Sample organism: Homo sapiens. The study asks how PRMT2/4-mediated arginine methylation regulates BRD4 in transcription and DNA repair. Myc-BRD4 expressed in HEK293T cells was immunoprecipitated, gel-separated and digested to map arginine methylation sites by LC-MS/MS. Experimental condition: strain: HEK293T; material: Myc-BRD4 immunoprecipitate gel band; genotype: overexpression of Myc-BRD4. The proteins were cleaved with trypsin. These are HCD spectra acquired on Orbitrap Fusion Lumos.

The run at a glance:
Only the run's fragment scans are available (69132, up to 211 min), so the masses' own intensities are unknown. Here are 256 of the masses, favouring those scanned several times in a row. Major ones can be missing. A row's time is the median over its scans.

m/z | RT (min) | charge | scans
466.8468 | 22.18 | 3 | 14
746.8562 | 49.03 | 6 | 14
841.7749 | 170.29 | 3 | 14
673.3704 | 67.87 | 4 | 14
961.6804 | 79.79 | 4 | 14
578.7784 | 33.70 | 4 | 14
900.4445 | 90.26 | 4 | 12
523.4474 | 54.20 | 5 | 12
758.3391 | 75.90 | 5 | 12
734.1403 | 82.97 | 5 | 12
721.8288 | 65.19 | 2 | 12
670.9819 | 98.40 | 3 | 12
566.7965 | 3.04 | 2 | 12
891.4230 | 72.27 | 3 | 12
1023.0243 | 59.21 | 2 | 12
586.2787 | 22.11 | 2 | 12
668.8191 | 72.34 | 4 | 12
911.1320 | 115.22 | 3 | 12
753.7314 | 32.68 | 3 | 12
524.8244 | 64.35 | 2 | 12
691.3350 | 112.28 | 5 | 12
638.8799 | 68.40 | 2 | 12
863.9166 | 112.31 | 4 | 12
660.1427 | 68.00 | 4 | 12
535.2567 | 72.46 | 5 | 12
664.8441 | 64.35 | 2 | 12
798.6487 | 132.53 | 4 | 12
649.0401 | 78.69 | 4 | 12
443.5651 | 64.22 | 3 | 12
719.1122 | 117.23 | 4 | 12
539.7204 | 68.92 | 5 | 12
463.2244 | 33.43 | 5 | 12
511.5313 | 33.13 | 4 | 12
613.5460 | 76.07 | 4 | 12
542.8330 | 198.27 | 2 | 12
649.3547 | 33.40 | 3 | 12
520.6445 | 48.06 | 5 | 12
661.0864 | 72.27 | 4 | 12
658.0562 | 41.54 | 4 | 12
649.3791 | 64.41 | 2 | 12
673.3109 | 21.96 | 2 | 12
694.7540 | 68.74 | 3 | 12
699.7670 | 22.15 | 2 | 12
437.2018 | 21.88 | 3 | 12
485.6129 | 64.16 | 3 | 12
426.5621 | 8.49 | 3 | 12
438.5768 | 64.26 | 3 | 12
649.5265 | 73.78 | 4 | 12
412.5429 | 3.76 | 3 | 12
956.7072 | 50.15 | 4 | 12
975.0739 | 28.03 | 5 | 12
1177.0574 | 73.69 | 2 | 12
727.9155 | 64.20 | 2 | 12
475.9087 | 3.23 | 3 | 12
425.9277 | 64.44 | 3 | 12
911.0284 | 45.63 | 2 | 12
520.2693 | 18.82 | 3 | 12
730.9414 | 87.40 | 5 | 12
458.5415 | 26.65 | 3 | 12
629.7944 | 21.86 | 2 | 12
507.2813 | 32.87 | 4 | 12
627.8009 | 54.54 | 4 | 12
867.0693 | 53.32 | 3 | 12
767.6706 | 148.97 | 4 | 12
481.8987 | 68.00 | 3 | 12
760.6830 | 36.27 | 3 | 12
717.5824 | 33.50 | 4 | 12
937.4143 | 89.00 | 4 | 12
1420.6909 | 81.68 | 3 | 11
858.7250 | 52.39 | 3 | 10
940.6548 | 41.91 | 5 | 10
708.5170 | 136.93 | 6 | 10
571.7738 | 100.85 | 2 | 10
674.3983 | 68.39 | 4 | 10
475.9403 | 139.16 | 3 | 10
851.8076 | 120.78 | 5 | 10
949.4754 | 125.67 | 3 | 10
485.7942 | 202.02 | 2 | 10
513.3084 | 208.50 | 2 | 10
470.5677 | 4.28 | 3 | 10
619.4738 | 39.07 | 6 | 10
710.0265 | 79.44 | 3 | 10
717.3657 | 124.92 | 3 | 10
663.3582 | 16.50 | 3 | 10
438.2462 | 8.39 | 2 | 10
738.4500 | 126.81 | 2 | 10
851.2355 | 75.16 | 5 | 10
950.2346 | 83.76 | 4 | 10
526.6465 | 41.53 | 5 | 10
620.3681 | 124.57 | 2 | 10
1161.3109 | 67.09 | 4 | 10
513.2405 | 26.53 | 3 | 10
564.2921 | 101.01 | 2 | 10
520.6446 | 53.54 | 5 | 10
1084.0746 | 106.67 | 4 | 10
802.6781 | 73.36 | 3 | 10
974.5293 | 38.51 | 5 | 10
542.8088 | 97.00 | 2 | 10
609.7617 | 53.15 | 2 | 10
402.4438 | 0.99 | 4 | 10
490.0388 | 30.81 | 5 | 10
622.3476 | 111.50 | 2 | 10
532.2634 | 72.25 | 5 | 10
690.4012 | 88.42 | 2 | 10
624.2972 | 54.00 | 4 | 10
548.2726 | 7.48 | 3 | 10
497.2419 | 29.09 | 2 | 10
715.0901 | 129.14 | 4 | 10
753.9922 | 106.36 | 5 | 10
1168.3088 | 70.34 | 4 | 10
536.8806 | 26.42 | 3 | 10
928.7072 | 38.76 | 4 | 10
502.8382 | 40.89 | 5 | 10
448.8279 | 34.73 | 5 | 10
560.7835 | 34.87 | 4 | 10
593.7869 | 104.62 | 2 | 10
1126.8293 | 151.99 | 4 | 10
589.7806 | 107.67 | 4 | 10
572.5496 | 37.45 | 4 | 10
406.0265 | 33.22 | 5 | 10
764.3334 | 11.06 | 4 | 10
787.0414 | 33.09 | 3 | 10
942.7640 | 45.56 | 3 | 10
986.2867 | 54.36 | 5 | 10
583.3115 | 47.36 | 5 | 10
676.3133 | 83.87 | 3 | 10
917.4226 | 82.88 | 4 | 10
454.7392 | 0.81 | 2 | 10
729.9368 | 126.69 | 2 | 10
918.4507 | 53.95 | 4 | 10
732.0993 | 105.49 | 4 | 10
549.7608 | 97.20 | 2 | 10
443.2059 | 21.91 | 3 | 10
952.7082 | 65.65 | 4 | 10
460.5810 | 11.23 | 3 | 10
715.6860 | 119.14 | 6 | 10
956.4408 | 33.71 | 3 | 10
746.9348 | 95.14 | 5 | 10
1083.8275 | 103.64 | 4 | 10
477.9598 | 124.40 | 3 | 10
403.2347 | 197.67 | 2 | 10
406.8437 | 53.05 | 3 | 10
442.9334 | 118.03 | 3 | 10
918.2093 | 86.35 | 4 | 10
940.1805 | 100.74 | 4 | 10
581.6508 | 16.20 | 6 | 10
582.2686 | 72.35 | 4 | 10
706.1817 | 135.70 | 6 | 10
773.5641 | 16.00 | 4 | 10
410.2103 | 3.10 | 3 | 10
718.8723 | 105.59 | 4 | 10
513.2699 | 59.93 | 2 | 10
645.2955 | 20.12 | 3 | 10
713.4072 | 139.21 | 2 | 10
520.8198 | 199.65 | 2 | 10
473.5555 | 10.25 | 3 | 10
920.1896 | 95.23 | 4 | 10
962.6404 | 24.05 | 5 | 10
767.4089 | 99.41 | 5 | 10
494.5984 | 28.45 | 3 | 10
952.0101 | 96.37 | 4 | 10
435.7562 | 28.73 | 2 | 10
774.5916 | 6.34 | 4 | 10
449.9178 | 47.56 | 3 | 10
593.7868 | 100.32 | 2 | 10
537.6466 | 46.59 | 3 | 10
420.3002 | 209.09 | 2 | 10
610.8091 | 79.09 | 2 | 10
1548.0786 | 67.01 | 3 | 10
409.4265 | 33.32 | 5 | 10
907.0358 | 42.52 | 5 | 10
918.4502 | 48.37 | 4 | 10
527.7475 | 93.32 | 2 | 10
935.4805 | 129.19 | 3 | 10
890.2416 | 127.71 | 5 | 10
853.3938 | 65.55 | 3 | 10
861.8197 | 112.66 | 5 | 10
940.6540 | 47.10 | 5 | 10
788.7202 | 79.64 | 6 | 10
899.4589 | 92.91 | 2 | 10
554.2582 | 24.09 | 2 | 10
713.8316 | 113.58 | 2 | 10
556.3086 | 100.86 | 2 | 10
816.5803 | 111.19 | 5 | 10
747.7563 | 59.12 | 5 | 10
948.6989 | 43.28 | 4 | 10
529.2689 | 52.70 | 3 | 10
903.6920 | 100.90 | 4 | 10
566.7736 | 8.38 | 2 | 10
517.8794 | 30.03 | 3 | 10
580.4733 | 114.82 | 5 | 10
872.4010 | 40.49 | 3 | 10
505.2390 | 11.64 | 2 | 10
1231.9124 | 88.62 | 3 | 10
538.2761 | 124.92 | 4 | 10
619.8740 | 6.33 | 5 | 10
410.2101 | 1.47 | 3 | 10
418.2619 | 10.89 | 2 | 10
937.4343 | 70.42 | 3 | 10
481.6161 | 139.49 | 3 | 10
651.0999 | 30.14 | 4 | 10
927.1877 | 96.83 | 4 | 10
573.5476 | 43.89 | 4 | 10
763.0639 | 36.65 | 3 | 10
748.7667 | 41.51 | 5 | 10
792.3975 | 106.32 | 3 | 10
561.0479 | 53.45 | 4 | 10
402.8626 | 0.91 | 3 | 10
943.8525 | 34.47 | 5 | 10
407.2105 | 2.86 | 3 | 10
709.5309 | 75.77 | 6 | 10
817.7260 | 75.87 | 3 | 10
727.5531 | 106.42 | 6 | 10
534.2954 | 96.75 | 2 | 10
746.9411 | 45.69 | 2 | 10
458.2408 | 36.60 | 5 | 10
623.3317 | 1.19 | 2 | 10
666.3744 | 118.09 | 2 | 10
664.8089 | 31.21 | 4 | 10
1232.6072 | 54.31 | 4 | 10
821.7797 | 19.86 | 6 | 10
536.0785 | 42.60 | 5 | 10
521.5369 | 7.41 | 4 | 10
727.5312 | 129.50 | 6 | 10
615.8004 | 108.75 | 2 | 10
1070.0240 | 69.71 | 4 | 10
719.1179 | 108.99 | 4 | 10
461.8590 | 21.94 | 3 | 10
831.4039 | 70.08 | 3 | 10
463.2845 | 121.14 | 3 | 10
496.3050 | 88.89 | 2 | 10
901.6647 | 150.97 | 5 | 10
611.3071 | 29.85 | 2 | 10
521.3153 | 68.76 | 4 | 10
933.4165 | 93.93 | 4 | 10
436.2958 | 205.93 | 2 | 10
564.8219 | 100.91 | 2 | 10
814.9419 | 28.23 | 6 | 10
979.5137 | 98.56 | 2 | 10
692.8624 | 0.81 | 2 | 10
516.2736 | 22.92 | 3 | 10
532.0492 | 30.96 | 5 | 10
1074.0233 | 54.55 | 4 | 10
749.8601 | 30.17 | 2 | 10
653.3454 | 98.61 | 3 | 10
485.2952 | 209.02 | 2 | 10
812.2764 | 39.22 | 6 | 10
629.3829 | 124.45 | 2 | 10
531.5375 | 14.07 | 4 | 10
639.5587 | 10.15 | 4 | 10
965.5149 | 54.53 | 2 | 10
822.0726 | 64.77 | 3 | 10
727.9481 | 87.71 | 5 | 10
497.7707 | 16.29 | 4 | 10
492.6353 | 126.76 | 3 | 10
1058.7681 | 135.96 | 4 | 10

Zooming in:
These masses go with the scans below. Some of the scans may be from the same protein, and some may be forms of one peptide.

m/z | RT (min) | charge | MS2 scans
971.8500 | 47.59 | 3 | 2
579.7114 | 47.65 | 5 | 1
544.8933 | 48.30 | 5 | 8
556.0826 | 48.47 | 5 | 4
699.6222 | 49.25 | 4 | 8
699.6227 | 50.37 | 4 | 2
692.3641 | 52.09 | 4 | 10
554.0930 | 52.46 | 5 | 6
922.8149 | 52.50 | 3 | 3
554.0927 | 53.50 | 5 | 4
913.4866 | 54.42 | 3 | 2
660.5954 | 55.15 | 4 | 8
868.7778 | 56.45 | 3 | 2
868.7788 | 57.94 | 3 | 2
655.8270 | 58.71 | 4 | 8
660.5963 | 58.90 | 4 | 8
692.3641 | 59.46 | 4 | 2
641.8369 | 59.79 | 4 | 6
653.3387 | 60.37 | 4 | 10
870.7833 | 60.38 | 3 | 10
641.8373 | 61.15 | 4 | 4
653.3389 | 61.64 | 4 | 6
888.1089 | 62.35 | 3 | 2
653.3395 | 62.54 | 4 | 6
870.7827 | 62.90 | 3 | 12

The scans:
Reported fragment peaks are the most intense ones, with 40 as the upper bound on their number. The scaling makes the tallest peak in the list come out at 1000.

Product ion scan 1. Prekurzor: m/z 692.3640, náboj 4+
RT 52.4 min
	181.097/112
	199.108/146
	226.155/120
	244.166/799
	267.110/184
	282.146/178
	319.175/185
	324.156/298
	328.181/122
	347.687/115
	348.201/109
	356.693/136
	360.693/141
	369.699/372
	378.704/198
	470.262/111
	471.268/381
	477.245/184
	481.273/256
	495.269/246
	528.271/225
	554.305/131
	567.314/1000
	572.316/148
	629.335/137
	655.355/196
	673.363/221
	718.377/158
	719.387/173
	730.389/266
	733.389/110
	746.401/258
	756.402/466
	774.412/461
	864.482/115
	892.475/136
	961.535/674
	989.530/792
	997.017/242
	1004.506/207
Suggested sequence: RKADTTTPTTIDPIHEPPS[Formyl]LPPEPK (0.15); or RKADTTTPT[Formyl]TIDPIHEPPSLPPEPK (0.10); or RKADTTTPTT[Formyl]IDPIHEPPSLPPEPK (0.10)
The fragments leave the site open.
Source protein: Bromodomain-containing protein 4 (BRD4, O60885), if the peptide is right
Interpreted peaks, taking the likeliest candidate:
244.17 → y2
470.26 → y4
567.31 → y5
892.48 → y8
989.53 → y9
495.27 → y9(2+)
733.39 → y13(2+)
997.02 → y18(2+)
471.27 → b4
572.32 → b5
673.36 → b6
774.41 → b7
756.40 → b14(2+)
226.16 → y2-H2O
554.31 → b5-H2O
655.36 → b6-H2O
328.18 → b6-H2O(2+)
378.70 → b7-H2O(2+)
181.10 → internal TP-H2O
199.11 → internal TP
267.11 → internal HE
324.16 → internal EPP
348.20 → internal PIH
477.25 → internal PIHE

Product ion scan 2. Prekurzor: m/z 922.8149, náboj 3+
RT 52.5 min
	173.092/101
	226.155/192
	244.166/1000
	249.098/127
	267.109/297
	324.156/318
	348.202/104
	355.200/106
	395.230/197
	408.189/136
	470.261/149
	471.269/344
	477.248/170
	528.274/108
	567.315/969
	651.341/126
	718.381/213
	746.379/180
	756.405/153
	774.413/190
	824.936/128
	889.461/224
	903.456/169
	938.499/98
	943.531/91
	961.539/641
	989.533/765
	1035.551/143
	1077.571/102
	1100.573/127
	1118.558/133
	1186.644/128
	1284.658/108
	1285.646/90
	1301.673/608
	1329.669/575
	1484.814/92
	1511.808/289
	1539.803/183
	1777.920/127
Suggested sequence: RKADTTTPTTIDPIHEPPS[Formyl]LPPEPK (0.35)
Source protein: Bromodomain-containing protein 4 (BRD4, O60885), if the peptide is right
Interpreted peaks:
244.17 → y2
470.26 → y4
567.32 → y5
989.53 → y9
471.27 → b4
774.41 → b7
1186.64 → b11
1301.67 → b12
651.34 → b12(2+)
1511.81 → b14
756.41 → b14(2+)
824.94 → b15(2+)
1777.92 → b16
889.46 → b16(2+)
1100.57 → b20(2+)
226.16 → y2-H2O
355.20 → y3-H2O
528.27 → b10-H2O(2+)
1284.66 → b12-NH3
249.10 → internal HE-H2O
267.11 → internal HE
324.16 → internal EPP
348.20 → internal PIH
477.25 → internal PIHE

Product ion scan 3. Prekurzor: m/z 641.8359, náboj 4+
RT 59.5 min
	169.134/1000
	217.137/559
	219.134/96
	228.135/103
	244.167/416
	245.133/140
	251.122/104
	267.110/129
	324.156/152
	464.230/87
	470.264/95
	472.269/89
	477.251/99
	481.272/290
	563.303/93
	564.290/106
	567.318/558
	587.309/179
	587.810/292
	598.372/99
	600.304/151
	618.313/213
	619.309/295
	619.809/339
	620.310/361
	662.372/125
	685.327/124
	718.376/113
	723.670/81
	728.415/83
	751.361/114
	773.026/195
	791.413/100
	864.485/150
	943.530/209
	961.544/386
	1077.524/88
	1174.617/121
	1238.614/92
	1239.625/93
Suggested sequence: KADTTTPTTID[Dehydrated]PIHEPPSLPPEPK (0.15); or KADTTTPT[Dehydrated]TIDPIHEPPSLPPEPK (0.10); or KADTTTPTT[Dehydrated]IDPIHEPPSLPPEPK (0.10)
The fragments leave the site open.
Source protein: Bromodomain-containing protein 4 (BRD4, O60885), if the peptide is right
Interpreted peaks, taking the likeliest candidate:
244.17 → y2
470.26 → y4
567.32 → y5
864.49 → y8
961.54 → y9
481.27 → y9(2+)
563.30 → y21(4+)
618.31 → b6
564.29 → b11(2+)
943.53 → y9-H2O
472.27 → y9-H2O(2+)
600.30 → b6-H2O
324.16 → internal EPP
477.25 → internal PIHE

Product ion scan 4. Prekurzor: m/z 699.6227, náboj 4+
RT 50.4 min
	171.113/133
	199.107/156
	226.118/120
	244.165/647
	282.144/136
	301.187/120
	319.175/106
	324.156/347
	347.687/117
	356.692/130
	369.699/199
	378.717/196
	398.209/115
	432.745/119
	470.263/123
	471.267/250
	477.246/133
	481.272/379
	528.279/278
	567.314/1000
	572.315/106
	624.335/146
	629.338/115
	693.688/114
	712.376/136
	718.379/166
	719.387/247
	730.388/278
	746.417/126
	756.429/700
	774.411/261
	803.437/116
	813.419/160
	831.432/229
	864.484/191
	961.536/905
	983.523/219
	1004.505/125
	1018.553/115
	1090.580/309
Suggested sequence: [Carbamidomethyl]-RKADTTTPTTIDPIHEPPSLPPEPK (0.20); or RK[Carbamidomethyl]ADTTTPTTIDPIHEPPSLPPEPK (0.10); or RKAD[Carbamidomethyl]TTTPTTIDPIHEPPSLPPEPK (0.05)
The fragments leave the site open.
Source protein: Bromodomain-containing protein 4 (BRD4, O60885), if the peptide is right
Interpreted peaks, taking the likeliest candidate:
244.17 → y2
470.26 → y4
567.31 → y5
864.48 → y8
432.75 → y8(2+)
961.54 → y9
481.27 → y9(2+)
1090.58 → y10
719.39 → y13(2+)
629.34 → b5
730.39 → b6
831.43 → b7
712.38 → b6-H2O
356.69 → b6-H2O(2+)
813.42 → b7-H2O
803.44 → a7
171.11 → internal TP-CO
199.11 → internal TP
282.14 → internal PPS
324.16 → internal EPP
477.25 → internal PIHE

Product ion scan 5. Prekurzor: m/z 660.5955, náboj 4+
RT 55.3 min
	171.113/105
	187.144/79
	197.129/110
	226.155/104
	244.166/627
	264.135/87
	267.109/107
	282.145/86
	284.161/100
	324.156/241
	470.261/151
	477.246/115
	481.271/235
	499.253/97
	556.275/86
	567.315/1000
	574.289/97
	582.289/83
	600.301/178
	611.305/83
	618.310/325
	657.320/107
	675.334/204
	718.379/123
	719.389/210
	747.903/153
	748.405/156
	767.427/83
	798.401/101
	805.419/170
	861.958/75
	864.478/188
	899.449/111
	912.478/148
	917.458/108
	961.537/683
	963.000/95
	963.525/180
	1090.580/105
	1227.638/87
Suggested sequence: KADTTTPTTID[Carbamidomethyl]PIHEPPSLPPEPK (0.60); or KADTTTPTTIDPIH[Carbamidomethyl]EPPSLPPEPK (0.10)
The fragments leave the site open.
Source protein: Bromodomain-containing protein 4 (BRD4, O60885), if the peptide is right
Interpreted peaks, taking the likeliest candidate:
244.17 → y2
470.26 → y4
567.32 → y5
284.16 → y5(2+)
767.43 → y7
864.48 → y8
961.54 → y9
481.27 → y9(2+)
1090.58 → y10
1227.64 → y11
719.39 → y13(2+)
805.42 → y14(2+)
861.96 → y15(2+)
912.48 → y16(2+)
963.00 → y17(2+)
618.31 → b6
917.46 → b9
226.16 → y2-H2O
499.25 → b5-H2O
600.30 → b6-H2O
798.40 → b8-H2O
899.45 → b9-H2O
264.14 → internal PPS-H2O
267.11 → internal HE
282.15 → internal PPS
324.16 → internal EPP
477.25 → internal PIHE

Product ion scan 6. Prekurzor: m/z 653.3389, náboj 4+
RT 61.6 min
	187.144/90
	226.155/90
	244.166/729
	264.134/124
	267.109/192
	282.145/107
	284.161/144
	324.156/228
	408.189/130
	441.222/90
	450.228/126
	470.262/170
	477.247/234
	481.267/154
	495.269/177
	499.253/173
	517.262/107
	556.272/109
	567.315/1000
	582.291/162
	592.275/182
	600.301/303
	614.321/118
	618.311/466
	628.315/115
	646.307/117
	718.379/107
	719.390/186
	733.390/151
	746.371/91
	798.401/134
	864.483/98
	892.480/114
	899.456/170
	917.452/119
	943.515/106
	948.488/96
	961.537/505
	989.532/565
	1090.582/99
Suggested sequence: unidentified

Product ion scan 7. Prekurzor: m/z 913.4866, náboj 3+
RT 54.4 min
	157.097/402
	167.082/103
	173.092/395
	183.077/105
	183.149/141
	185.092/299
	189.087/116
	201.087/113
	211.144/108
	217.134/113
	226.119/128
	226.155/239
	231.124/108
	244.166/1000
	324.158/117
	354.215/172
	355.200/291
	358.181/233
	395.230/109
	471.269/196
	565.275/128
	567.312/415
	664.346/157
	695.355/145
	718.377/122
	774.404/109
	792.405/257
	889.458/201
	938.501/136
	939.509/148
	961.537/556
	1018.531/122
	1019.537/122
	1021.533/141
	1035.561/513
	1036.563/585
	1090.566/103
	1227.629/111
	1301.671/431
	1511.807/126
Suggested sequence: RKADTTTPTTIDPIHEPPSLPPEPK (0.90)
Source protein: Bromodomain-containing protein 4 (BRD4, O60885)
Interpreted peaks:
244.17 → y2
567.31 → y5
961.54 → y9
1090.57 → y10
1227.63 → y11
471.27 → b4
774.40 → b7
1301.67 → b12
1511.81 → b14
889.46 → b16(2+)
226.16 → y2-H2O
355.20 → y3-H2O
157.10 → internal PS-CO
167.08 → internal PS-H2O
183.15 → internal PI-CO
185.09 → internal PS
211.14 → internal PI
324.16 → internal EPP
395.23 → internal PPSL

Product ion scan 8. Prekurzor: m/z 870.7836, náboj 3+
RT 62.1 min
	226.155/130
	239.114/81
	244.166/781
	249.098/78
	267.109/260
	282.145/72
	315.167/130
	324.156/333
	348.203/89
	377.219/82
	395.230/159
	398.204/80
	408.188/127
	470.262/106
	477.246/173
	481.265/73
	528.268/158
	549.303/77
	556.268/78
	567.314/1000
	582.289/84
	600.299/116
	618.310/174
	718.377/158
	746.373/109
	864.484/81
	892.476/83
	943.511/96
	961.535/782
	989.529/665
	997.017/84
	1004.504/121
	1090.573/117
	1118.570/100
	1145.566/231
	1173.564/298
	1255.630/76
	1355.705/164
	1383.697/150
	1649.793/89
Suggested sequence: KADTTTPTTIDPIHEPPS[Formyl]LPPEPK (0.10); or KADTTTPTT[Formyl]IDPIHEPPSLPPEPK (0.10); or KADTTTPT[Formyl]TIDPIHEPPSLPPEPK (0.10)
The fragments leave the site open.
Source protein: Bromodomain-containing protein 4 (BRD4, O60885), if the peptide is right
Interpreted peaks, taking the likeliest candidate:
244.17 → y2
470.26 → y4
567.31 → y5
892.48 → y8
989.53 → y9
1118.57 → y10
1255.63 → y11
997.02 → y18(2+)
315.17 → b3
618.31 → b6
1145.57 → b11
1355.71 → b13
226.16 → y2-H2O
549.30 → y5-H2O
398.20 → b4-H2O
600.30 → b6-H2O
239.11 → internal HE-CO
249.10 → internal HE-H2O
267.11 → internal HE
324.16 → internal EPP
348.20 → internal PIH
477.25 → internal PIHE
528.27 → internal PTTID

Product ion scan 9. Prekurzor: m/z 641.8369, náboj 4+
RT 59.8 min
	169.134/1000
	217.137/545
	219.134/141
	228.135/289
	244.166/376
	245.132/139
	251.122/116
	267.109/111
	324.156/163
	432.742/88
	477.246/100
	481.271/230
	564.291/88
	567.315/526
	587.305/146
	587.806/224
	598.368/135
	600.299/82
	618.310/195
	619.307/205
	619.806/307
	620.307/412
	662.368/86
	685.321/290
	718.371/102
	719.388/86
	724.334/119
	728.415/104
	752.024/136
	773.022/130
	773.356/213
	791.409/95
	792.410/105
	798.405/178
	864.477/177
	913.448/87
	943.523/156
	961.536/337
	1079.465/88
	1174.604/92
Suggested sequence: KADTTTPTTID[Dehydrated]PIHEPPSLPPEPK (0.15); or KADTTTPT[Dehydrated]TIDPIHEPPSLPPEPK (0.15); or KADTTTPTT[Dehydrated]IDPIHEPPSLPPEPK (0.05)
The fragments leave the site open.
Source protein: Bromodomain-containing protein 4 (BRD4, O60885), if the peptide is right
Interpreted peaks, taking the likeliest candidate:
244.17 → y2
567.32 → y5
864.48 → y8
432.74 → y8(2+)
961.54 → y9
481.27 → y9(2+)
719.39 → y13(2+)
618.31 → b6
943.52 → y9-H2O
600.30 → b6-H2O
798.41 → b8-H2O
324.16 → internal EPP
477.25 → internal PIHE

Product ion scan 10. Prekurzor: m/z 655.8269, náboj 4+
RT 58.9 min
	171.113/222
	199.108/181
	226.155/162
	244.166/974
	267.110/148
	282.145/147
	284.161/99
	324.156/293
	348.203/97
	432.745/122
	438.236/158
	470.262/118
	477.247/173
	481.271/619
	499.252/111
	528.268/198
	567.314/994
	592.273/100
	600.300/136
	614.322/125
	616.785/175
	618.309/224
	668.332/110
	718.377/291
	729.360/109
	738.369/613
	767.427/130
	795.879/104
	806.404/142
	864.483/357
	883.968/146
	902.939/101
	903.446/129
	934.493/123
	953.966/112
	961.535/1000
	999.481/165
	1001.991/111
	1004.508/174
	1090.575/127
Against scan 7, the neutral mass is about 118.16 Da lighter. Recurring here: scan 7's y2, y5, y9 and y10.
Suggested sequence: KADTTTPTTIDPIHEPPSLPPEPK with a calcium ion in place of two protons (+37.947 Da); the site is not settled (0.90)
Source protein: Bromodomain-containing protein 4 (BRD4, O60885)
Interpreted peaks:
244.17 → y2
470.26 → y4
567.31 → y5
284.16 → y5(2+)
767.43 → y7
864.48 → y8
432.75 → y8(2+)
961.54 → y9
481.27 → y9(2+)
1090.58 → y10
614.32 → y11(2+)
795.88 → y14(2+)
902.94 → y16(2+)
1001.99 → y18(2+)
668.33 → y18(3+)
618.31 → b6
226.16 → y2-H2O
499.25 → b5-H2O
600.30 → b6-H2O
171.11 → internal TP-CO
199.11 → internal TP
267.11 → internal HE
282.15 → internal PPS
324.16 → internal EPP
348.20 → internal PIH
477.25 → internal PIHE
903.45 → y16(2+) isotope

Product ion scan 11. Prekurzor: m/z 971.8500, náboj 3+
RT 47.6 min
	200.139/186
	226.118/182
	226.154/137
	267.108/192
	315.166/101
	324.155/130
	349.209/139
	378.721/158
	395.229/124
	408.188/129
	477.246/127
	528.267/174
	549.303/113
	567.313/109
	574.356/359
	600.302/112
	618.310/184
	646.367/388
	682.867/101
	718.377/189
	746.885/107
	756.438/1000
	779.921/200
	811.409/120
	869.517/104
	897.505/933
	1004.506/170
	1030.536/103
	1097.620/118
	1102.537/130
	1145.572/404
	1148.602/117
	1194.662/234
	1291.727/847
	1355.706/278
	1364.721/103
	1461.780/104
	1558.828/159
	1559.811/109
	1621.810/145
Suggested sequence: KADTTTPTTIDPIHEPPSLPPEPKTTK isolated at M+1 (0.99)
Source protein: Bromodomain-containing protein 4 (BRD4, O60885)
Interpreted peaks:
349.21 → y3
574.36 → y5
897.51 → y8
1097.62 → y10
1291.73 → y12
646.37 → y12(2+)
200.14 → b2
315.17 → b3
618.31 → b6
1030.54 → b10
1145.57 → b11
1355.71 → b13
746.89 → b14(2+)
1621.81 → b15
811.41 → b15(2+)
600.30 → b6-H2O
226.15 → internal PK
267.11 → internal HE
324.16 → internal EPP
395.23 → internal PPSL
477.25 → internal PIHE
528.27 → internal PTTID
549.30 → internal PPEPK

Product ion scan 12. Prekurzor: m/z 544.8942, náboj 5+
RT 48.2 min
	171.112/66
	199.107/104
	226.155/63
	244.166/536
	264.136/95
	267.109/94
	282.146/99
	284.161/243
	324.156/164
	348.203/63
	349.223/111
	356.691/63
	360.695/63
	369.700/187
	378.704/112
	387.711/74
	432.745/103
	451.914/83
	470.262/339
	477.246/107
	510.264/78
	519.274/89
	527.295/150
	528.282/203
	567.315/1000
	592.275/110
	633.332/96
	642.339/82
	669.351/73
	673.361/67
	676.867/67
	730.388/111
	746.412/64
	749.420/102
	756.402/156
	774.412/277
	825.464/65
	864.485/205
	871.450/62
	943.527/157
Suggested sequence: RKADTTTPT[Dehydrated]TIDPIHEPPSLPPEPK (0.15); or RKADTTTPTT[Dehydrated]IDPIHEPPSLPPEPK (0.15)
The fragments leave the site open.
Source protein: Bromodomain-containing protein 4 (BRD4, O60885), if the peptide is right
Interpreted peaks, taking the likeliest candidate:
244.17 → y2
470.26 → y4
567.32 → y5
284.16 → y5(2+)
864.49 → y8
432.75 → y8(2+)
673.36 → b6
774.41 → b7
387.71 → b7(2+)
528.28 → b10(2+)
642.34 → b12(2+)
226.16 → y2-H2O
749.42 → y7-H2O
943.53 → y9-H2O
756.40 → b7-H2O
378.70 → b7-H2O(2+)
519.27 → b10-H2O(2+)
633.33 → b12-H2O(2+)
171.11 → internal TP-CO
199.11 → internal TP
264.14 → internal TPT[Dehydrated]-H2O
267.11 → internal HE
282.15 → internal TPT[Dehydrated]
324.16 → internal EPP
348.20 → internal PIH
477.25 → internal PIHE

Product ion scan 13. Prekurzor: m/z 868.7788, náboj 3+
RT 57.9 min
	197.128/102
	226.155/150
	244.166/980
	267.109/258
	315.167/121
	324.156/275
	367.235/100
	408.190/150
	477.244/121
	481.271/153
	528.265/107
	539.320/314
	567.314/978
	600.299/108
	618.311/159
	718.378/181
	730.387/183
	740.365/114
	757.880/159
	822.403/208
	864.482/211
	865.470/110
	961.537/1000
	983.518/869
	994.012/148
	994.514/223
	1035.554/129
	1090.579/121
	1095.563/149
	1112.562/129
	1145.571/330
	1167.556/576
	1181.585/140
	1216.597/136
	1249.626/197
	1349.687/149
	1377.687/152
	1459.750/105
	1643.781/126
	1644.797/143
Suggested sequence: no confident match

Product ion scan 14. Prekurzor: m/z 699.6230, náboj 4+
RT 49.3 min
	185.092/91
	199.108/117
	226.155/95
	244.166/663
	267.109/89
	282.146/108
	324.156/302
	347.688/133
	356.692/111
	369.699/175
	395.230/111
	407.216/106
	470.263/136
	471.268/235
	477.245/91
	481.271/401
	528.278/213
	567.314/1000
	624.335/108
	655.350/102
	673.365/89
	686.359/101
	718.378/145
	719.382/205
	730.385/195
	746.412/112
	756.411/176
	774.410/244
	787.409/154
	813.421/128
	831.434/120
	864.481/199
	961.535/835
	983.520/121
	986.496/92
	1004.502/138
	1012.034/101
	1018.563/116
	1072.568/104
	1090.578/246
Suggested sequence: no confident match

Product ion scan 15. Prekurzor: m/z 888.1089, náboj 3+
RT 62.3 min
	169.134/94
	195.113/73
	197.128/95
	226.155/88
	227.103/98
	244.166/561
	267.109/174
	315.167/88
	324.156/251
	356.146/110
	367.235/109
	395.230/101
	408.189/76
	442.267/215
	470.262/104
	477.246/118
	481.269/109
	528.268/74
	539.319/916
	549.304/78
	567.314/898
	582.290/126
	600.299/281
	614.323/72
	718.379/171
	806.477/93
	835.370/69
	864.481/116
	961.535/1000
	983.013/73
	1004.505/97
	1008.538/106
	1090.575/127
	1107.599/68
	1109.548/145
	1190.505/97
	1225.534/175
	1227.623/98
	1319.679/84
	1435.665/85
Against scan 10, the neutral mass is about 42.03 Da heavier. The peaks in common include scan 10's y2, y4, y5, y8, y9, y9(2+), y10 and y11(2+).
Suggested sequence: KADTTT[Phospho]PTTIDPIHEPPSLPPEPK (0.55); or KADT[Phospho]TTPTTIDPIHEPPSLPPEPK (0.15); or KADTT[Phospho]TPTTIDPIHEPPSLPPEPK (0.15)
The fragments leave the site open.
Source protein: Bromodomain-containing protein 4 (BRD4, O60885)
Interpreted peaks, taking the likeliest candidate:
244.17 → y2
470.26 → y4
567.31 → y5
864.48 → y8
961.54 → y9
481.27 → y9(2+)
1090.58 → y10
1227.62 → y11
614.32 → y11(2+)
983.01 → y18(2+)
315.17 → b3
1225.53 → b11
1435.67 → b13
226.16 → y2-H2O
549.30 → y5-H2O
600.30 → b6-H3PO4
195.11 → internal PP
227.10 → internal EP
267.11 → internal HE
324.16 → internal EPP
395.23 → internal PPSL
477.25 → internal PIHE
528.27 → internal PTTID

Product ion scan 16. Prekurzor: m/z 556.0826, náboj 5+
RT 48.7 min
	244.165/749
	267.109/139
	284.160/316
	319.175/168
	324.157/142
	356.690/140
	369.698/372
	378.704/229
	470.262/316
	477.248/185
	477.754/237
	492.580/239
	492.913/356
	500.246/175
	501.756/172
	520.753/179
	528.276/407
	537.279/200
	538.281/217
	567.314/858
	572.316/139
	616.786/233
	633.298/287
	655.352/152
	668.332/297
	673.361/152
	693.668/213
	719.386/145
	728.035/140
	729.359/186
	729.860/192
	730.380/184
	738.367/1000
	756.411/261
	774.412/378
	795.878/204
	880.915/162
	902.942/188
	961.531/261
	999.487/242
Against scan 7, this peptide measures about 37.94 Da heavier. The peaks in common include that scan's b7, y2, y5 and y9.
Suggested sequence: RKADTTTPTTIDPIHEPPSLPPEPK plus a calcium ion in place of two protons (+37.947 Da), site not determined (0.90)
Source protein: Bromodomain-containing protein 4 (BRD4, O60885)
Interpreted peaks:
244.17 → y2
470.26 → y4
567.31 → y5
284.16 → y5(2+)
961.53 → y9
633.30 → y11(2+)
738.37 → y13(2+)
492.58 → y13(3+)
795.88 → y14(2+)
902.94 → y16(2+)
668.33 → y18(3+)
572.32 → b5
673.36 → b6
774.41 → b7
537.28 → b10(2+)
756.41 → b14(2+)
729.36 → y13-H2O(2+)
729.86 → y13-NH3(2+)
655.35 → b6-H2O
378.70 → b7-H2O(2+)
477.75 → b9-H2O(2+)
528.28 → b10-H2O(2+)
324.16 → internal PPE
492.91 → y13(3+) isotope

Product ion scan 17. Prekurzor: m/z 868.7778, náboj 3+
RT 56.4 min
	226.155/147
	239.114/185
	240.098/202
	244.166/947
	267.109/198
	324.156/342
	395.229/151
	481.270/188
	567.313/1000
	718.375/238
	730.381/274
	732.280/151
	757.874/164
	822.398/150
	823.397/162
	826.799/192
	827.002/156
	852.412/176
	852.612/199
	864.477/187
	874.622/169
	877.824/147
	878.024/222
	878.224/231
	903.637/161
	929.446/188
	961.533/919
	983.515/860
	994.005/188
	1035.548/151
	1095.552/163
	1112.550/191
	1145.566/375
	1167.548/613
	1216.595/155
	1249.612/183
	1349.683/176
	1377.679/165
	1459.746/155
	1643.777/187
Suggested sequence: KADTTTPTTIDPIHEPPSLPPEPK, carrying a sodium ion in place of a proton (+21.982 Da) at an undetermined site (0.40)
Source protein: Bromodomain-containing protein 4 (BRD4, O60885), if the peptide is right
Interpreted peaks:
244.17 → y2
567.31 → y5
864.48 → y8
961.53 → y9
481.27 → y9(2+)
994.01 → y18(2+)
1145.57 → y21(2+)
1167.55 → b11
1377.68 → b13
757.87 → b14(2+)
1643.78 → b15
822.40 → b15(2+)
226.16 → y2-H2O
1349.68 → a13
239.11 → internal HE-CO
267.11 → internal HE
324.16 → internal EPP
395.23 → internal PPSL

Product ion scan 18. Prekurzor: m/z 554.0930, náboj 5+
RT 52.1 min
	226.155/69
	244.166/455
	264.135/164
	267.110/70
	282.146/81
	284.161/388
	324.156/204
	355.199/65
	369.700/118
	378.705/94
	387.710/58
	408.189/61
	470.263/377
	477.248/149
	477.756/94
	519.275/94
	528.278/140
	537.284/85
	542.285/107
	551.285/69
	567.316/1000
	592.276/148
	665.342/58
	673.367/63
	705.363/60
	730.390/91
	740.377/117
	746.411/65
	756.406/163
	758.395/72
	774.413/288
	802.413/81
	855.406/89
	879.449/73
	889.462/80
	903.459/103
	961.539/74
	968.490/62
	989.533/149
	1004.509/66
Suggested sequence: unassigned

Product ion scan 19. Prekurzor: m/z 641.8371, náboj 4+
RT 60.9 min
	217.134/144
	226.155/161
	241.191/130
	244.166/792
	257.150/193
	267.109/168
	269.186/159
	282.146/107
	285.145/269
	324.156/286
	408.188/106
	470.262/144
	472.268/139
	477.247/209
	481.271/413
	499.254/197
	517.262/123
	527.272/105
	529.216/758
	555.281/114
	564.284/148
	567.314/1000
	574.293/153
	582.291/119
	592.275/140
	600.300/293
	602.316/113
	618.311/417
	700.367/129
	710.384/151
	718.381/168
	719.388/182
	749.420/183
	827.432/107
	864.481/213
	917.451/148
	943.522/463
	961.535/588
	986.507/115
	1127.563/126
Suggested sequence: KADTTTPTTID[Dehydrated]PIHEPPSLPPEPK (0.30)
Source protein: Bromodomain-containing protein 4 (BRD4, O60885), if the peptide is right
Interpreted peaks:
244.17 → y2
470.26 → y4
567.31 → y5
864.48 → y8
961.54 → y9
481.27 → y9(2+)
719.39 → y13(2+)
517.26 → b5
618.31 → b6
917.45 → b9
1127.56 → b11
564.28 → b11(2+)
226.16 → y2-H2O
749.42 → y7-H2O
943.52 → y9-H2O
472.27 → y9-H2O(2+)
710.38 → y13-H2O(2+)
499.25 → b5-H2O
600.30 → b6-H2O
555.28 → b11-H2O(2+)
267.11 → internal HE
282.15 → internal PPS
324.16 → internal EPP
477.25 → internal PIHE

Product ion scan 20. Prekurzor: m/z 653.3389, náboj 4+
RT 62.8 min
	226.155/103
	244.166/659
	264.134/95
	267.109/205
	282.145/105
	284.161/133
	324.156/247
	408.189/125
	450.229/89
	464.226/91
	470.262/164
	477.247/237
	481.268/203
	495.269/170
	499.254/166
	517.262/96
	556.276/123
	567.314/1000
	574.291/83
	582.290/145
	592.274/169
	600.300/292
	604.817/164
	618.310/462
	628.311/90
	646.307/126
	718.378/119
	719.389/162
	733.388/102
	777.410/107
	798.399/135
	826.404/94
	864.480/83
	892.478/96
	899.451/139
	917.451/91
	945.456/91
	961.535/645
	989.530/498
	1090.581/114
Suggested sequence: KADTTTPTTIDPIHEPPS[Formyl]LPPEPK (0.30)
Source protein: Bromodomain-containing protein 4 (BRD4, O60885), if the peptide is right
Interpreted peaks:
244.17 → y2
470.26 → y4
567.31 → y5
284.16 → y5(2+)
892.48 → y8
989.53 → y9
495.27 → y9(2+)
733.39 → y13(2+)
517.26 → b5
618.31 → b6
917.45 → b9
226.16 → y2-H2O
777.41 → y7-H2O
499.25 → b5-H2O
600.30 → b6-H2O
798.40 → b8-H2O
899.45 → b9-H2O
450.23 → b9-H2O(2+)
267.11 → internal HE
324.16 → internal EPP
477.25 → internal PIHE

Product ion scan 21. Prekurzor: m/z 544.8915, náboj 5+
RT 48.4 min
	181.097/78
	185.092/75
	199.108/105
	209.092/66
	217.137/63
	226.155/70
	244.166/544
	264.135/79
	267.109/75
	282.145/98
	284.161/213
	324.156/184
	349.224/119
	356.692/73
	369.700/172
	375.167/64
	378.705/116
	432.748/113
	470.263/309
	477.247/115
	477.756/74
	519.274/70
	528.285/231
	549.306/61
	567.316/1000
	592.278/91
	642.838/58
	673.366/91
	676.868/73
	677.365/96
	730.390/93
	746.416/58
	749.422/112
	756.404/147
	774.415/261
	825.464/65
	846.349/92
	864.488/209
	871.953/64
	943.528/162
Suggested sequence: RKADTTTPT[Dehydrated]TIDPIHEPPSLPPEPK (0.25); or RKADTTT[Dehydrated]PTTIDPIHEPPSLPPEPK (0.05)
The fragments leave the site open.
Source protein: Bromodomain-containing protein 4 (BRD4, O60885), if the peptide is right
Interpreted peaks, taking the likeliest candidate:
244.17 → y2
470.26 → y4
567.32 → y5
284.16 → y5(2+)
864.49 → y8
432.75 → y8(2+)
673.37 → b6
774.42 → b7
477.76 → b9(2+)
528.29 → b10(2+)
226.16 → y2-H2O
549.31 → y5-H2O
749.42 → y7-H2O
943.53 → y9-H2O
756.40 → b7-H2O
378.71 → b7-H2O(2+)
519.27 → b10-H2O(2+)
746.42 → a7
181.10 → internal PT[Dehydrated]
185.09 → internal T[Dehydrated]T
199.11 → internal TP
264.14 → internal TPT[Dehydrated]-H2O
267.11 → internal HE
282.15 → internal TPT[Dehydrated]
324.16 → internal EPP
477.25 → internal PIHE

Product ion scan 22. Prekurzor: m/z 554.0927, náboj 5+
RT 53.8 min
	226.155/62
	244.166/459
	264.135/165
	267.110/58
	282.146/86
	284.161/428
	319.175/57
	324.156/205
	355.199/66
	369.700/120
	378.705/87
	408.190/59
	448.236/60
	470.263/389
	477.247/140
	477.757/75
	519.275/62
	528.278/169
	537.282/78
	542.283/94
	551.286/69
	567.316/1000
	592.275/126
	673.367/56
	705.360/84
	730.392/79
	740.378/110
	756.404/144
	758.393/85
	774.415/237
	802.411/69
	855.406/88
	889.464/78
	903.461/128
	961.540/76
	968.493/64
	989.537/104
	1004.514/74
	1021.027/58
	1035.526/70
Suggested sequence: RKADTTTPT[Formyl]TIDPIHEPPSLPPEPK (0.20); or RKADTTTPTT[Formyl]IDPIHEPPSLPPEPK (0.20)
The fragments leave the site open.
Source protein: Bromodomain-containing protein 4 (BRD4, O60885), if the peptide is right
Interpreted peaks, taking the likeliest candidate:
244.17 → y2
470.26 → y4
567.32 → y5
284.16 → y5(2+)
961.54 → y9
673.37 → b6
774.42 → b7
551.29 → b10(2+)
903.46 → b16(2+)
226.16 → y2-H2O
355.20 → y3-H2O
537.28 → y10-NH3(2+)
756.40 → b7-H2O
378.71 → b7-H2O(2+)
542.28 → b10-H2O(2+)
705.36 → b13-NH3(2+)
1035.53 → b19-NH3(2+)
264.14 → internal PPS-H2O
267.11 → internal HE
282.15 → internal PPS
324.16 → internal EPP
477.25 → internal PIHE

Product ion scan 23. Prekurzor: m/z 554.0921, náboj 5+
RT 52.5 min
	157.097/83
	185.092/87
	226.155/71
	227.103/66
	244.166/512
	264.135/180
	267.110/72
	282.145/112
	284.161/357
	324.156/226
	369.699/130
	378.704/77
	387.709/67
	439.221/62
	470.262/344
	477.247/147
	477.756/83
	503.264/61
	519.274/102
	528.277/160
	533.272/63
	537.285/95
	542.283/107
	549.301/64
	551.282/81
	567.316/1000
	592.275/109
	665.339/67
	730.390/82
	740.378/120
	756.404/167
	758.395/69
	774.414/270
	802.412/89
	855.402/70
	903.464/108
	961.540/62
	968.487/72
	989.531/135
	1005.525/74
Suggested sequence: unknown

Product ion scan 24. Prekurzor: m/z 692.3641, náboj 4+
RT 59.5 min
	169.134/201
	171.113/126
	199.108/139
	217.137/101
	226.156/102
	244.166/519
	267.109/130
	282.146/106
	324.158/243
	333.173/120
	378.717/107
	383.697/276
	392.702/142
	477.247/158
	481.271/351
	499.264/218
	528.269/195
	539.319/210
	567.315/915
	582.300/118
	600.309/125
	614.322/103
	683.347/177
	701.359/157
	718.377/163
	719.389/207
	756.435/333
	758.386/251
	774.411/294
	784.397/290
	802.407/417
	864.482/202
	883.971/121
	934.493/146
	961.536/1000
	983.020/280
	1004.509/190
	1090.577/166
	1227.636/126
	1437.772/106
Compared with scan 7, the neutral mass is about 27.99 Da heavier. Recurring here: that scan's y2, y5, y9, y10 and y11. Moved by the same mass: scan 7's b4 to 499.26, b7 to 802.41.
Suggested sequence: RK[Formyl]ADTTTPTTIDPIHEPPSLPPEPK (0.80); or [Formyl]-RKADTTTPTTIDPIHEPPSLPPEPK (0.10)
The fragments leave the site open.
Source protein: Bromodomain-containing protein 4 (BRD4, O60885)
Interpreted peaks, taking the likeliest candidate:
244.17 → y2
567.32 → y5
864.48 → y8
961.54 → y9
481.27 → y9(2+)
1090.58 → y10
1227.64 → y11
614.32 → y11(2+)
1437.77 → y13
719.39 → y13(2+)
883.97 → y16(2+)
934.49 → y17(2+)
983.02 → y18(2+)
499.26 → b4
600.31 → b5
701.36 → b6
802.41 → b7
226.16 → y2-H2O
582.30 → b5-H2O
683.35 → b6-H2O
784.40 → b7-H2O
392.70 → b7-H2O(2+)
774.41 → a7
171.11 → internal TP-CO
199.11 → internal TP
267.11 → internal HE
282.15 → internal PPS
324.16 → internal EPP
477.25 → internal PIHE
528.27 → internal PTTID

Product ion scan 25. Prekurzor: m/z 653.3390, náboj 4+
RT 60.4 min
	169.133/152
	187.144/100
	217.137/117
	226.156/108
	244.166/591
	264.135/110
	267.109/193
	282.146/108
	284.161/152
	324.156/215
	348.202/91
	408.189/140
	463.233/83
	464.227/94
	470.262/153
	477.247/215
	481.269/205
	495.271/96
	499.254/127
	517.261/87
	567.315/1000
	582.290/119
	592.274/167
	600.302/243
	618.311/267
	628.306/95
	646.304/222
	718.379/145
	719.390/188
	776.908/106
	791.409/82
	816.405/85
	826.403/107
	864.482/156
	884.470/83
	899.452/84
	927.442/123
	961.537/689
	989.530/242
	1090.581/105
Suggested sequence: KADTTTPTT[Formyl]IDPIHEPPSLPPEPK (0.20); or KADTTTPT[Formyl]TIDPIHEPPSLPPEPK (0.15)
The fragments leave the site open.
Source protein: Bromodomain-containing protein 4 (BRD4, O60885), if the peptide is right
Interpreted peaks, taking the likeliest candidate:
244.17 → y2
470.26 → y4
567.32 → y5
284.16 → y5(2+)
864.48 → y8
961.54 → y9
481.27 → y9(2+)
1090.58 → y10
719.39 → y13(2+)
776.91 → y14(2+)
517.26 → b5
618.31 → b6
816.41 → b8
226.16 → y2-H2O
499.25 → b5-H2O
600.30 → b6-H2O
927.44 → b9-H2O
464.23 → b9-H2O(2+)
264.14 → internal PPS-H2O
267.11 → internal HE
282.15 → internal PPS
324.16 → internal EPP
348.20 → internal PIH
463.23 → internal DPIH
477.25 → internal PIHE

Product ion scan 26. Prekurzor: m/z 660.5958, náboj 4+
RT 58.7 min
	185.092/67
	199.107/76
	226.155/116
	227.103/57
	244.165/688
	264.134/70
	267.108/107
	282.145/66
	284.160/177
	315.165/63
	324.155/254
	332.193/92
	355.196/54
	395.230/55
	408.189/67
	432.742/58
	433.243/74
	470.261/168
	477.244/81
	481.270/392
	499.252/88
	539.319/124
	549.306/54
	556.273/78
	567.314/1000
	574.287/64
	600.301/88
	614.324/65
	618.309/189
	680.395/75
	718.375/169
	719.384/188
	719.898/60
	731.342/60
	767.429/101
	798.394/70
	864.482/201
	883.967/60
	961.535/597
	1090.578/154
Against scan 10, the neutral mass is about 19.08 Da heavier. Shared peaks include scan 10's y5(2+), y7, y8, y8(2+), y9, y9(2+), y10 and y11(2+).
Suggested sequence: KADTTTPTTID[Carbamidomethyl]PIHEPPSLPPEPK (0.60)
Source protein: Bromodomain-containing protein 4 (BRD4, O60885), if the peptide is right
Interpreted peaks:
244.17 → y2
470.26 → y4
567.31 → y5
284.16 → y5(2+)
680.40 → y6
767.43 → y7
864.48 → y8
432.74 → y8(2+)
961.54 → y9
481.27 → y9(2+)
1090.58 → y10
614.32 → y11(2+)
719.38 → y13(2+)
315.17 → b3
618.31 → b6
226.16 → y2-H2O
355.20 → y3-H2O
549.31 → y5-H2O
332.19 → y6-NH3(2+)
499.25 → b5-H2O
600.30 → b6-H2O
798.39 → b8-H2O
185.09 → internal PS
199.11 → internal TP
227.10 → internal EP
264.13 → internal PPS-H2O
267.11 → internal HE
282.15 → internal PPS
324.16 → internal EPP
395.23 → internal PPSL
477.24 → internal PIHE

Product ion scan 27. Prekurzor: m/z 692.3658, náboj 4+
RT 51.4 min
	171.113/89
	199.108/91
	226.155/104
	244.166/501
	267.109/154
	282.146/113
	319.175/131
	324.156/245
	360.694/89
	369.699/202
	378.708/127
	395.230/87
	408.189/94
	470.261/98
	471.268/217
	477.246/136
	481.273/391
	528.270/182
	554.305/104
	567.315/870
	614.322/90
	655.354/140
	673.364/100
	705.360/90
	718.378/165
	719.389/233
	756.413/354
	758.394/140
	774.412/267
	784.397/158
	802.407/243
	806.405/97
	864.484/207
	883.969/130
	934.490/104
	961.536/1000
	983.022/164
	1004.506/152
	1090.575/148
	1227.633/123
Suggested sequence: no peptide assigned

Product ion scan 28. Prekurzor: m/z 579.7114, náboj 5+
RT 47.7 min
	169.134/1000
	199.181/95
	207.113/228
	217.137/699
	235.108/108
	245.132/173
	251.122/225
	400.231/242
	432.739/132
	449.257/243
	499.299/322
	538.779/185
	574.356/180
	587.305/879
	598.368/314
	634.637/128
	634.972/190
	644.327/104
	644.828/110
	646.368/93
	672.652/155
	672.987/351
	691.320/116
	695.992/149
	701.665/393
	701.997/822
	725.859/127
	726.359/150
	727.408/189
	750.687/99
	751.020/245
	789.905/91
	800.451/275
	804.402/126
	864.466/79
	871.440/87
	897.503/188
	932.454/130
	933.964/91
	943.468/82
Suggested sequence: no reliable match

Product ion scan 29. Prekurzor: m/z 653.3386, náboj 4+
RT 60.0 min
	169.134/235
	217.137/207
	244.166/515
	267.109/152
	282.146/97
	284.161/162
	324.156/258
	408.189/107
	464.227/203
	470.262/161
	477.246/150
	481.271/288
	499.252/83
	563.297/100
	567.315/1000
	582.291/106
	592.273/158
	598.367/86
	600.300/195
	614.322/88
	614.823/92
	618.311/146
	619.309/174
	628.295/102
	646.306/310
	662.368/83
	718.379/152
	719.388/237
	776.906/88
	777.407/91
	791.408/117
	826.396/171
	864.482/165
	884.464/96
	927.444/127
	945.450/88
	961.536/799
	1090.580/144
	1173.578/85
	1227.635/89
Suggested sequence: KADTTTPT[Formyl]TIDPIHEPPSLPPEPK (0.15); or KADTTT[Formyl]PTTIDPIHEPPSLPPEPK (0.15)
The fragments leave the site open.
Source protein: Bromodomain-containing protein 4 (BRD4, O60885), if the peptide is right
Interpreted peaks, taking the likeliest candidate:
244.17 → y2
470.26 → y4
567.32 → y5
284.16 → y5(2+)
864.48 → y8
961.54 → y9
481.27 → y9(2+)
1090.58 → y10
1227.64 → y11
614.32 → y11(2+)
719.39 → y13(2+)
776.91 → y14(2+)
618.31 → b6
945.45 → b9
499.25 → b5-H2O
600.30 → b6-H2O
826.40 → b8-H2O
927.44 → b9-H2O
464.23 → b9-H2O(2+)
267.11 → internal HE
282.15 → internal PPS
324.16 → internal EPP
477.25 → internal PIHE
614.82 → y11(2+) isotope
777.41 → y14(2+) isotope

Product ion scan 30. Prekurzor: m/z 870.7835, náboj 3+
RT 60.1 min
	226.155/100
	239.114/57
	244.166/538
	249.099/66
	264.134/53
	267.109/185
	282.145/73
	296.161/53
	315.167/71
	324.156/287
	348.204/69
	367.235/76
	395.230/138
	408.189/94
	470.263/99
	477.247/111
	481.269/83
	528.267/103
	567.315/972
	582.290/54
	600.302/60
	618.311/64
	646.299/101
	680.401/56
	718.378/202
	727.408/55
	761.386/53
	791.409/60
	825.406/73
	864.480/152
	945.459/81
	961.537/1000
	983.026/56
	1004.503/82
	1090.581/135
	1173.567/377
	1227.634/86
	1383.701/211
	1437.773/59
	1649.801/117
Suggested sequence: KADTTTPT[Formyl]TIDPIHEPPSLPPEPK (0.25); or KADTTTPTT[Formyl]IDPIHEPPSLPPEPK (0.25); or KADTTT[Formyl]PTTIDPIHEPPSLPPEPK (0.10); or KADT[Formyl]TTPTTIDPIHEPPSLPPEPK (0.10)
The fragments leave the site open.
Source protein: Bromodomain-containing protein 4 (BRD4, O60885), if the peptide is right
Interpreted peaks, taking the likeliest candidate:
244.17 → y2
470.26 → y4
567.32 → y5
680.40 → y6
864.48 → y8
961.54 → y9
481.27 → y9(2+)
1090.58 → y10
1227.63 → y11
1437.77 → y13
315.17 → b3
618.31 → b6
945.46 → b9
1173.57 → b11
1383.70 → b13
1649.80 → b15
825.41 → b15(2+)
226.16 → y2-H2O
600.30 → b6-H2O
239.11 → internal HE-CO
249.10 → internal HE-H2O
264.13 → internal PPS-H2O
267.11 → internal HE
282.15 → internal PPS
324.16 → internal EPP
348.20 → internal PIH
395.23 → internal PPSL
477.25 → internal PIHE

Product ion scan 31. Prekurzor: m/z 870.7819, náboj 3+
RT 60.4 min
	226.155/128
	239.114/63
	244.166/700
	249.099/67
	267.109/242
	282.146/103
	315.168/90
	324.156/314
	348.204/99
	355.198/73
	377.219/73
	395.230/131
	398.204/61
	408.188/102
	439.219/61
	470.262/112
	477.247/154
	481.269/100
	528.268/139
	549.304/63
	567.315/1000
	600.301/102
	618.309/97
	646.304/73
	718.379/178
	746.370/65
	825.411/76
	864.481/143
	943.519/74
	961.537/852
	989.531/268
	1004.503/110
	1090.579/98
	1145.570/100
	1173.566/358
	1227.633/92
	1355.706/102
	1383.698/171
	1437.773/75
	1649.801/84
Suggested sequence: KADTTTPT[Formyl]TIDPIHEPPSLPPEPK (0.15); or KADTTTPTT[Formyl]IDPIHEPPSLPPEPK (0.15)
The fragments leave the site open.
Source protein: Bromodomain-containing protein 4 (BRD4, O60885), if the peptide is right
Interpreted peaks, taking the likeliest candidate:
244.17 → y2
470.26 → y4
567.32 → y5
864.48 → y8
961.54 → y9
481.27 → y9(2+)
1090.58 → y10
1227.63 → y11
1437.77 → y13
315.17 → b3
618.31 → b6
1173.57 → b11
1383.70 → b13
1649.80 → b15
825.41 → b15(2+)
226.16 → y2-H2O
355.20 → y3-H2O
549.30 → y5-H2O
943.52 → y9-H2O
398.20 → b4-H2O
600.30 → b6-H2O
1145.57 → a11
1355.71 → a13
239.11 → internal HE-CO
249.10 → internal HE-H2O
267.11 → internal HE
282.15 → internal PPS
324.16 → internal EPP
348.20 → internal PIH
395.23 → internal PPSL
477.25 → internal PIHE

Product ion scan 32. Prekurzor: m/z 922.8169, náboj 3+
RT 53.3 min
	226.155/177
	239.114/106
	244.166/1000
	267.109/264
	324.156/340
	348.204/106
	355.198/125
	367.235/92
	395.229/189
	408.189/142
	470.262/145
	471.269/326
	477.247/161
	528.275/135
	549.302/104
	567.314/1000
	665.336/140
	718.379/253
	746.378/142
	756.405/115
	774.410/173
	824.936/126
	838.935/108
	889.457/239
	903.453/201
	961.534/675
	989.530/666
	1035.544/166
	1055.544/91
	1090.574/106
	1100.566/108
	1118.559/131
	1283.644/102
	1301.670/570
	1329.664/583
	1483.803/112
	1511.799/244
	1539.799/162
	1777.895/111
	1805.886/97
Suggested sequence: not identified

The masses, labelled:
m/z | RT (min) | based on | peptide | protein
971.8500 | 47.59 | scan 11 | KADTTTPTTIDPIHEPPSLPPEPKTTK isolated at M+1 | BRD4
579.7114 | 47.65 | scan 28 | no label | -
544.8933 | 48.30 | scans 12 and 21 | RKADTTTPT[Dehydrated]TIDPIHEPPSLPPEPK (only a guess) | BRD4, if the peptide is right
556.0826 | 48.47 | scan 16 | RKADTTTPTTIDPIHEPPSLPPEPK + a calcium ion in place of two protons (+37.947 Da) (site open) | BRD4
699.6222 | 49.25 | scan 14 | no label | -
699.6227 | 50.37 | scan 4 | [Carbamidomethyl]-RKADTTTPTTIDPIHEPPSLPPEPK (only a guess) | BRD4, if the peptide is right
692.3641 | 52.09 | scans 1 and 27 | RKADTTTPTTIDPIHEPPS[Formyl]LPPEPK (only a guess) | BRD4, if the peptide is right
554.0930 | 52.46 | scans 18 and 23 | no label | -
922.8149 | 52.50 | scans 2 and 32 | RKADTTTPTTIDPIHEPPS[Formyl]LPPEPK (only a guess) | BRD4, if the peptide is right
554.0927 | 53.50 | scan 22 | RKADTTTPT[Formyl]TIDPIHEPPSLPPEPK (only a guess) | BRD4, if the peptide is right
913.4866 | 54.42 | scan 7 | RKADTTTPTTIDPIHEPPSLPPEPK | BRD4
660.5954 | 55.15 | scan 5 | KADTTTPTTID[Carbamidomethyl]PIHEPPSLPPEPK (uncertain) | BRD4, if the peptide is right
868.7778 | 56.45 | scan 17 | KADTTTPTTIDPIHEPPSLPPEPK with a sodium ion in place of a proton (+21.982 Da); the site is not settled (only a guess) | BRD4, if the peptide is right
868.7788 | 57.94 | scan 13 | no label | -
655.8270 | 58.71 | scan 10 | KADTTTPTTIDPIHEPPSLPPEPK + a calcium ion in place of two protons (+37.947 Da) (site open) | BRD4
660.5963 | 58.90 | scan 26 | KADTTTPTTID[Carbamidomethyl]PIHEPPSLPPEPK (uncertain) | BRD4, if the peptide is right
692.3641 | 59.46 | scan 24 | RK[Formyl]ADTTTPTTIDPIHEPPSLPPEPK (site uncertain) | BRD4
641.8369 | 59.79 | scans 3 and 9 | KADTTTPTTID[Dehydrated]PIHEPPSLPPEPK (only a guess) | BRD4, if the peptide is right
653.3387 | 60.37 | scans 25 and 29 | KADTTTPTT[Formyl]IDPIHEPPSLPPEPK (only a guess) | BRD4, if the peptide is right
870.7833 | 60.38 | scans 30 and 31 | KADTTTPT[Formyl]TIDPIHEPPSLPPEPK (only a guess) | BRD4, if the peptide is right
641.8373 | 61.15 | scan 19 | KADTTTPTTID[Dehydrated]PIHEPPSLPPEPK (only a guess) | BRD4, if the peptide is right
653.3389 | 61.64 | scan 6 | no label | -
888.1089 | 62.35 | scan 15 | KADTTT[Phospho]PTTIDPIHEPPSLPPEPK (site uncertain) | BRD4
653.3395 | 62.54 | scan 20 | KADTTTPTTIDPIHEPPS[Formyl]LPPEPK (only a guess) | BRD4, if the peptide is right
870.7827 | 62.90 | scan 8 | KADTTTPTTIDPIHEPPS[Formyl]LPPEPK (only a guess) | BRD4, if the peptide is right

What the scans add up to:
- Scans 7, 10, 11, 15, 16 and 24: 3 peptides of Bromodomain-containing protein 4 (BRD4, O60885). These scans cover residues 290-317 of its 1362 residues. Scans 1, 2, 3, 4, 5, 8, 9, 12, 17, 19, 20, 21, 22, 25, 26, 29, 30 and 31 may belong here too.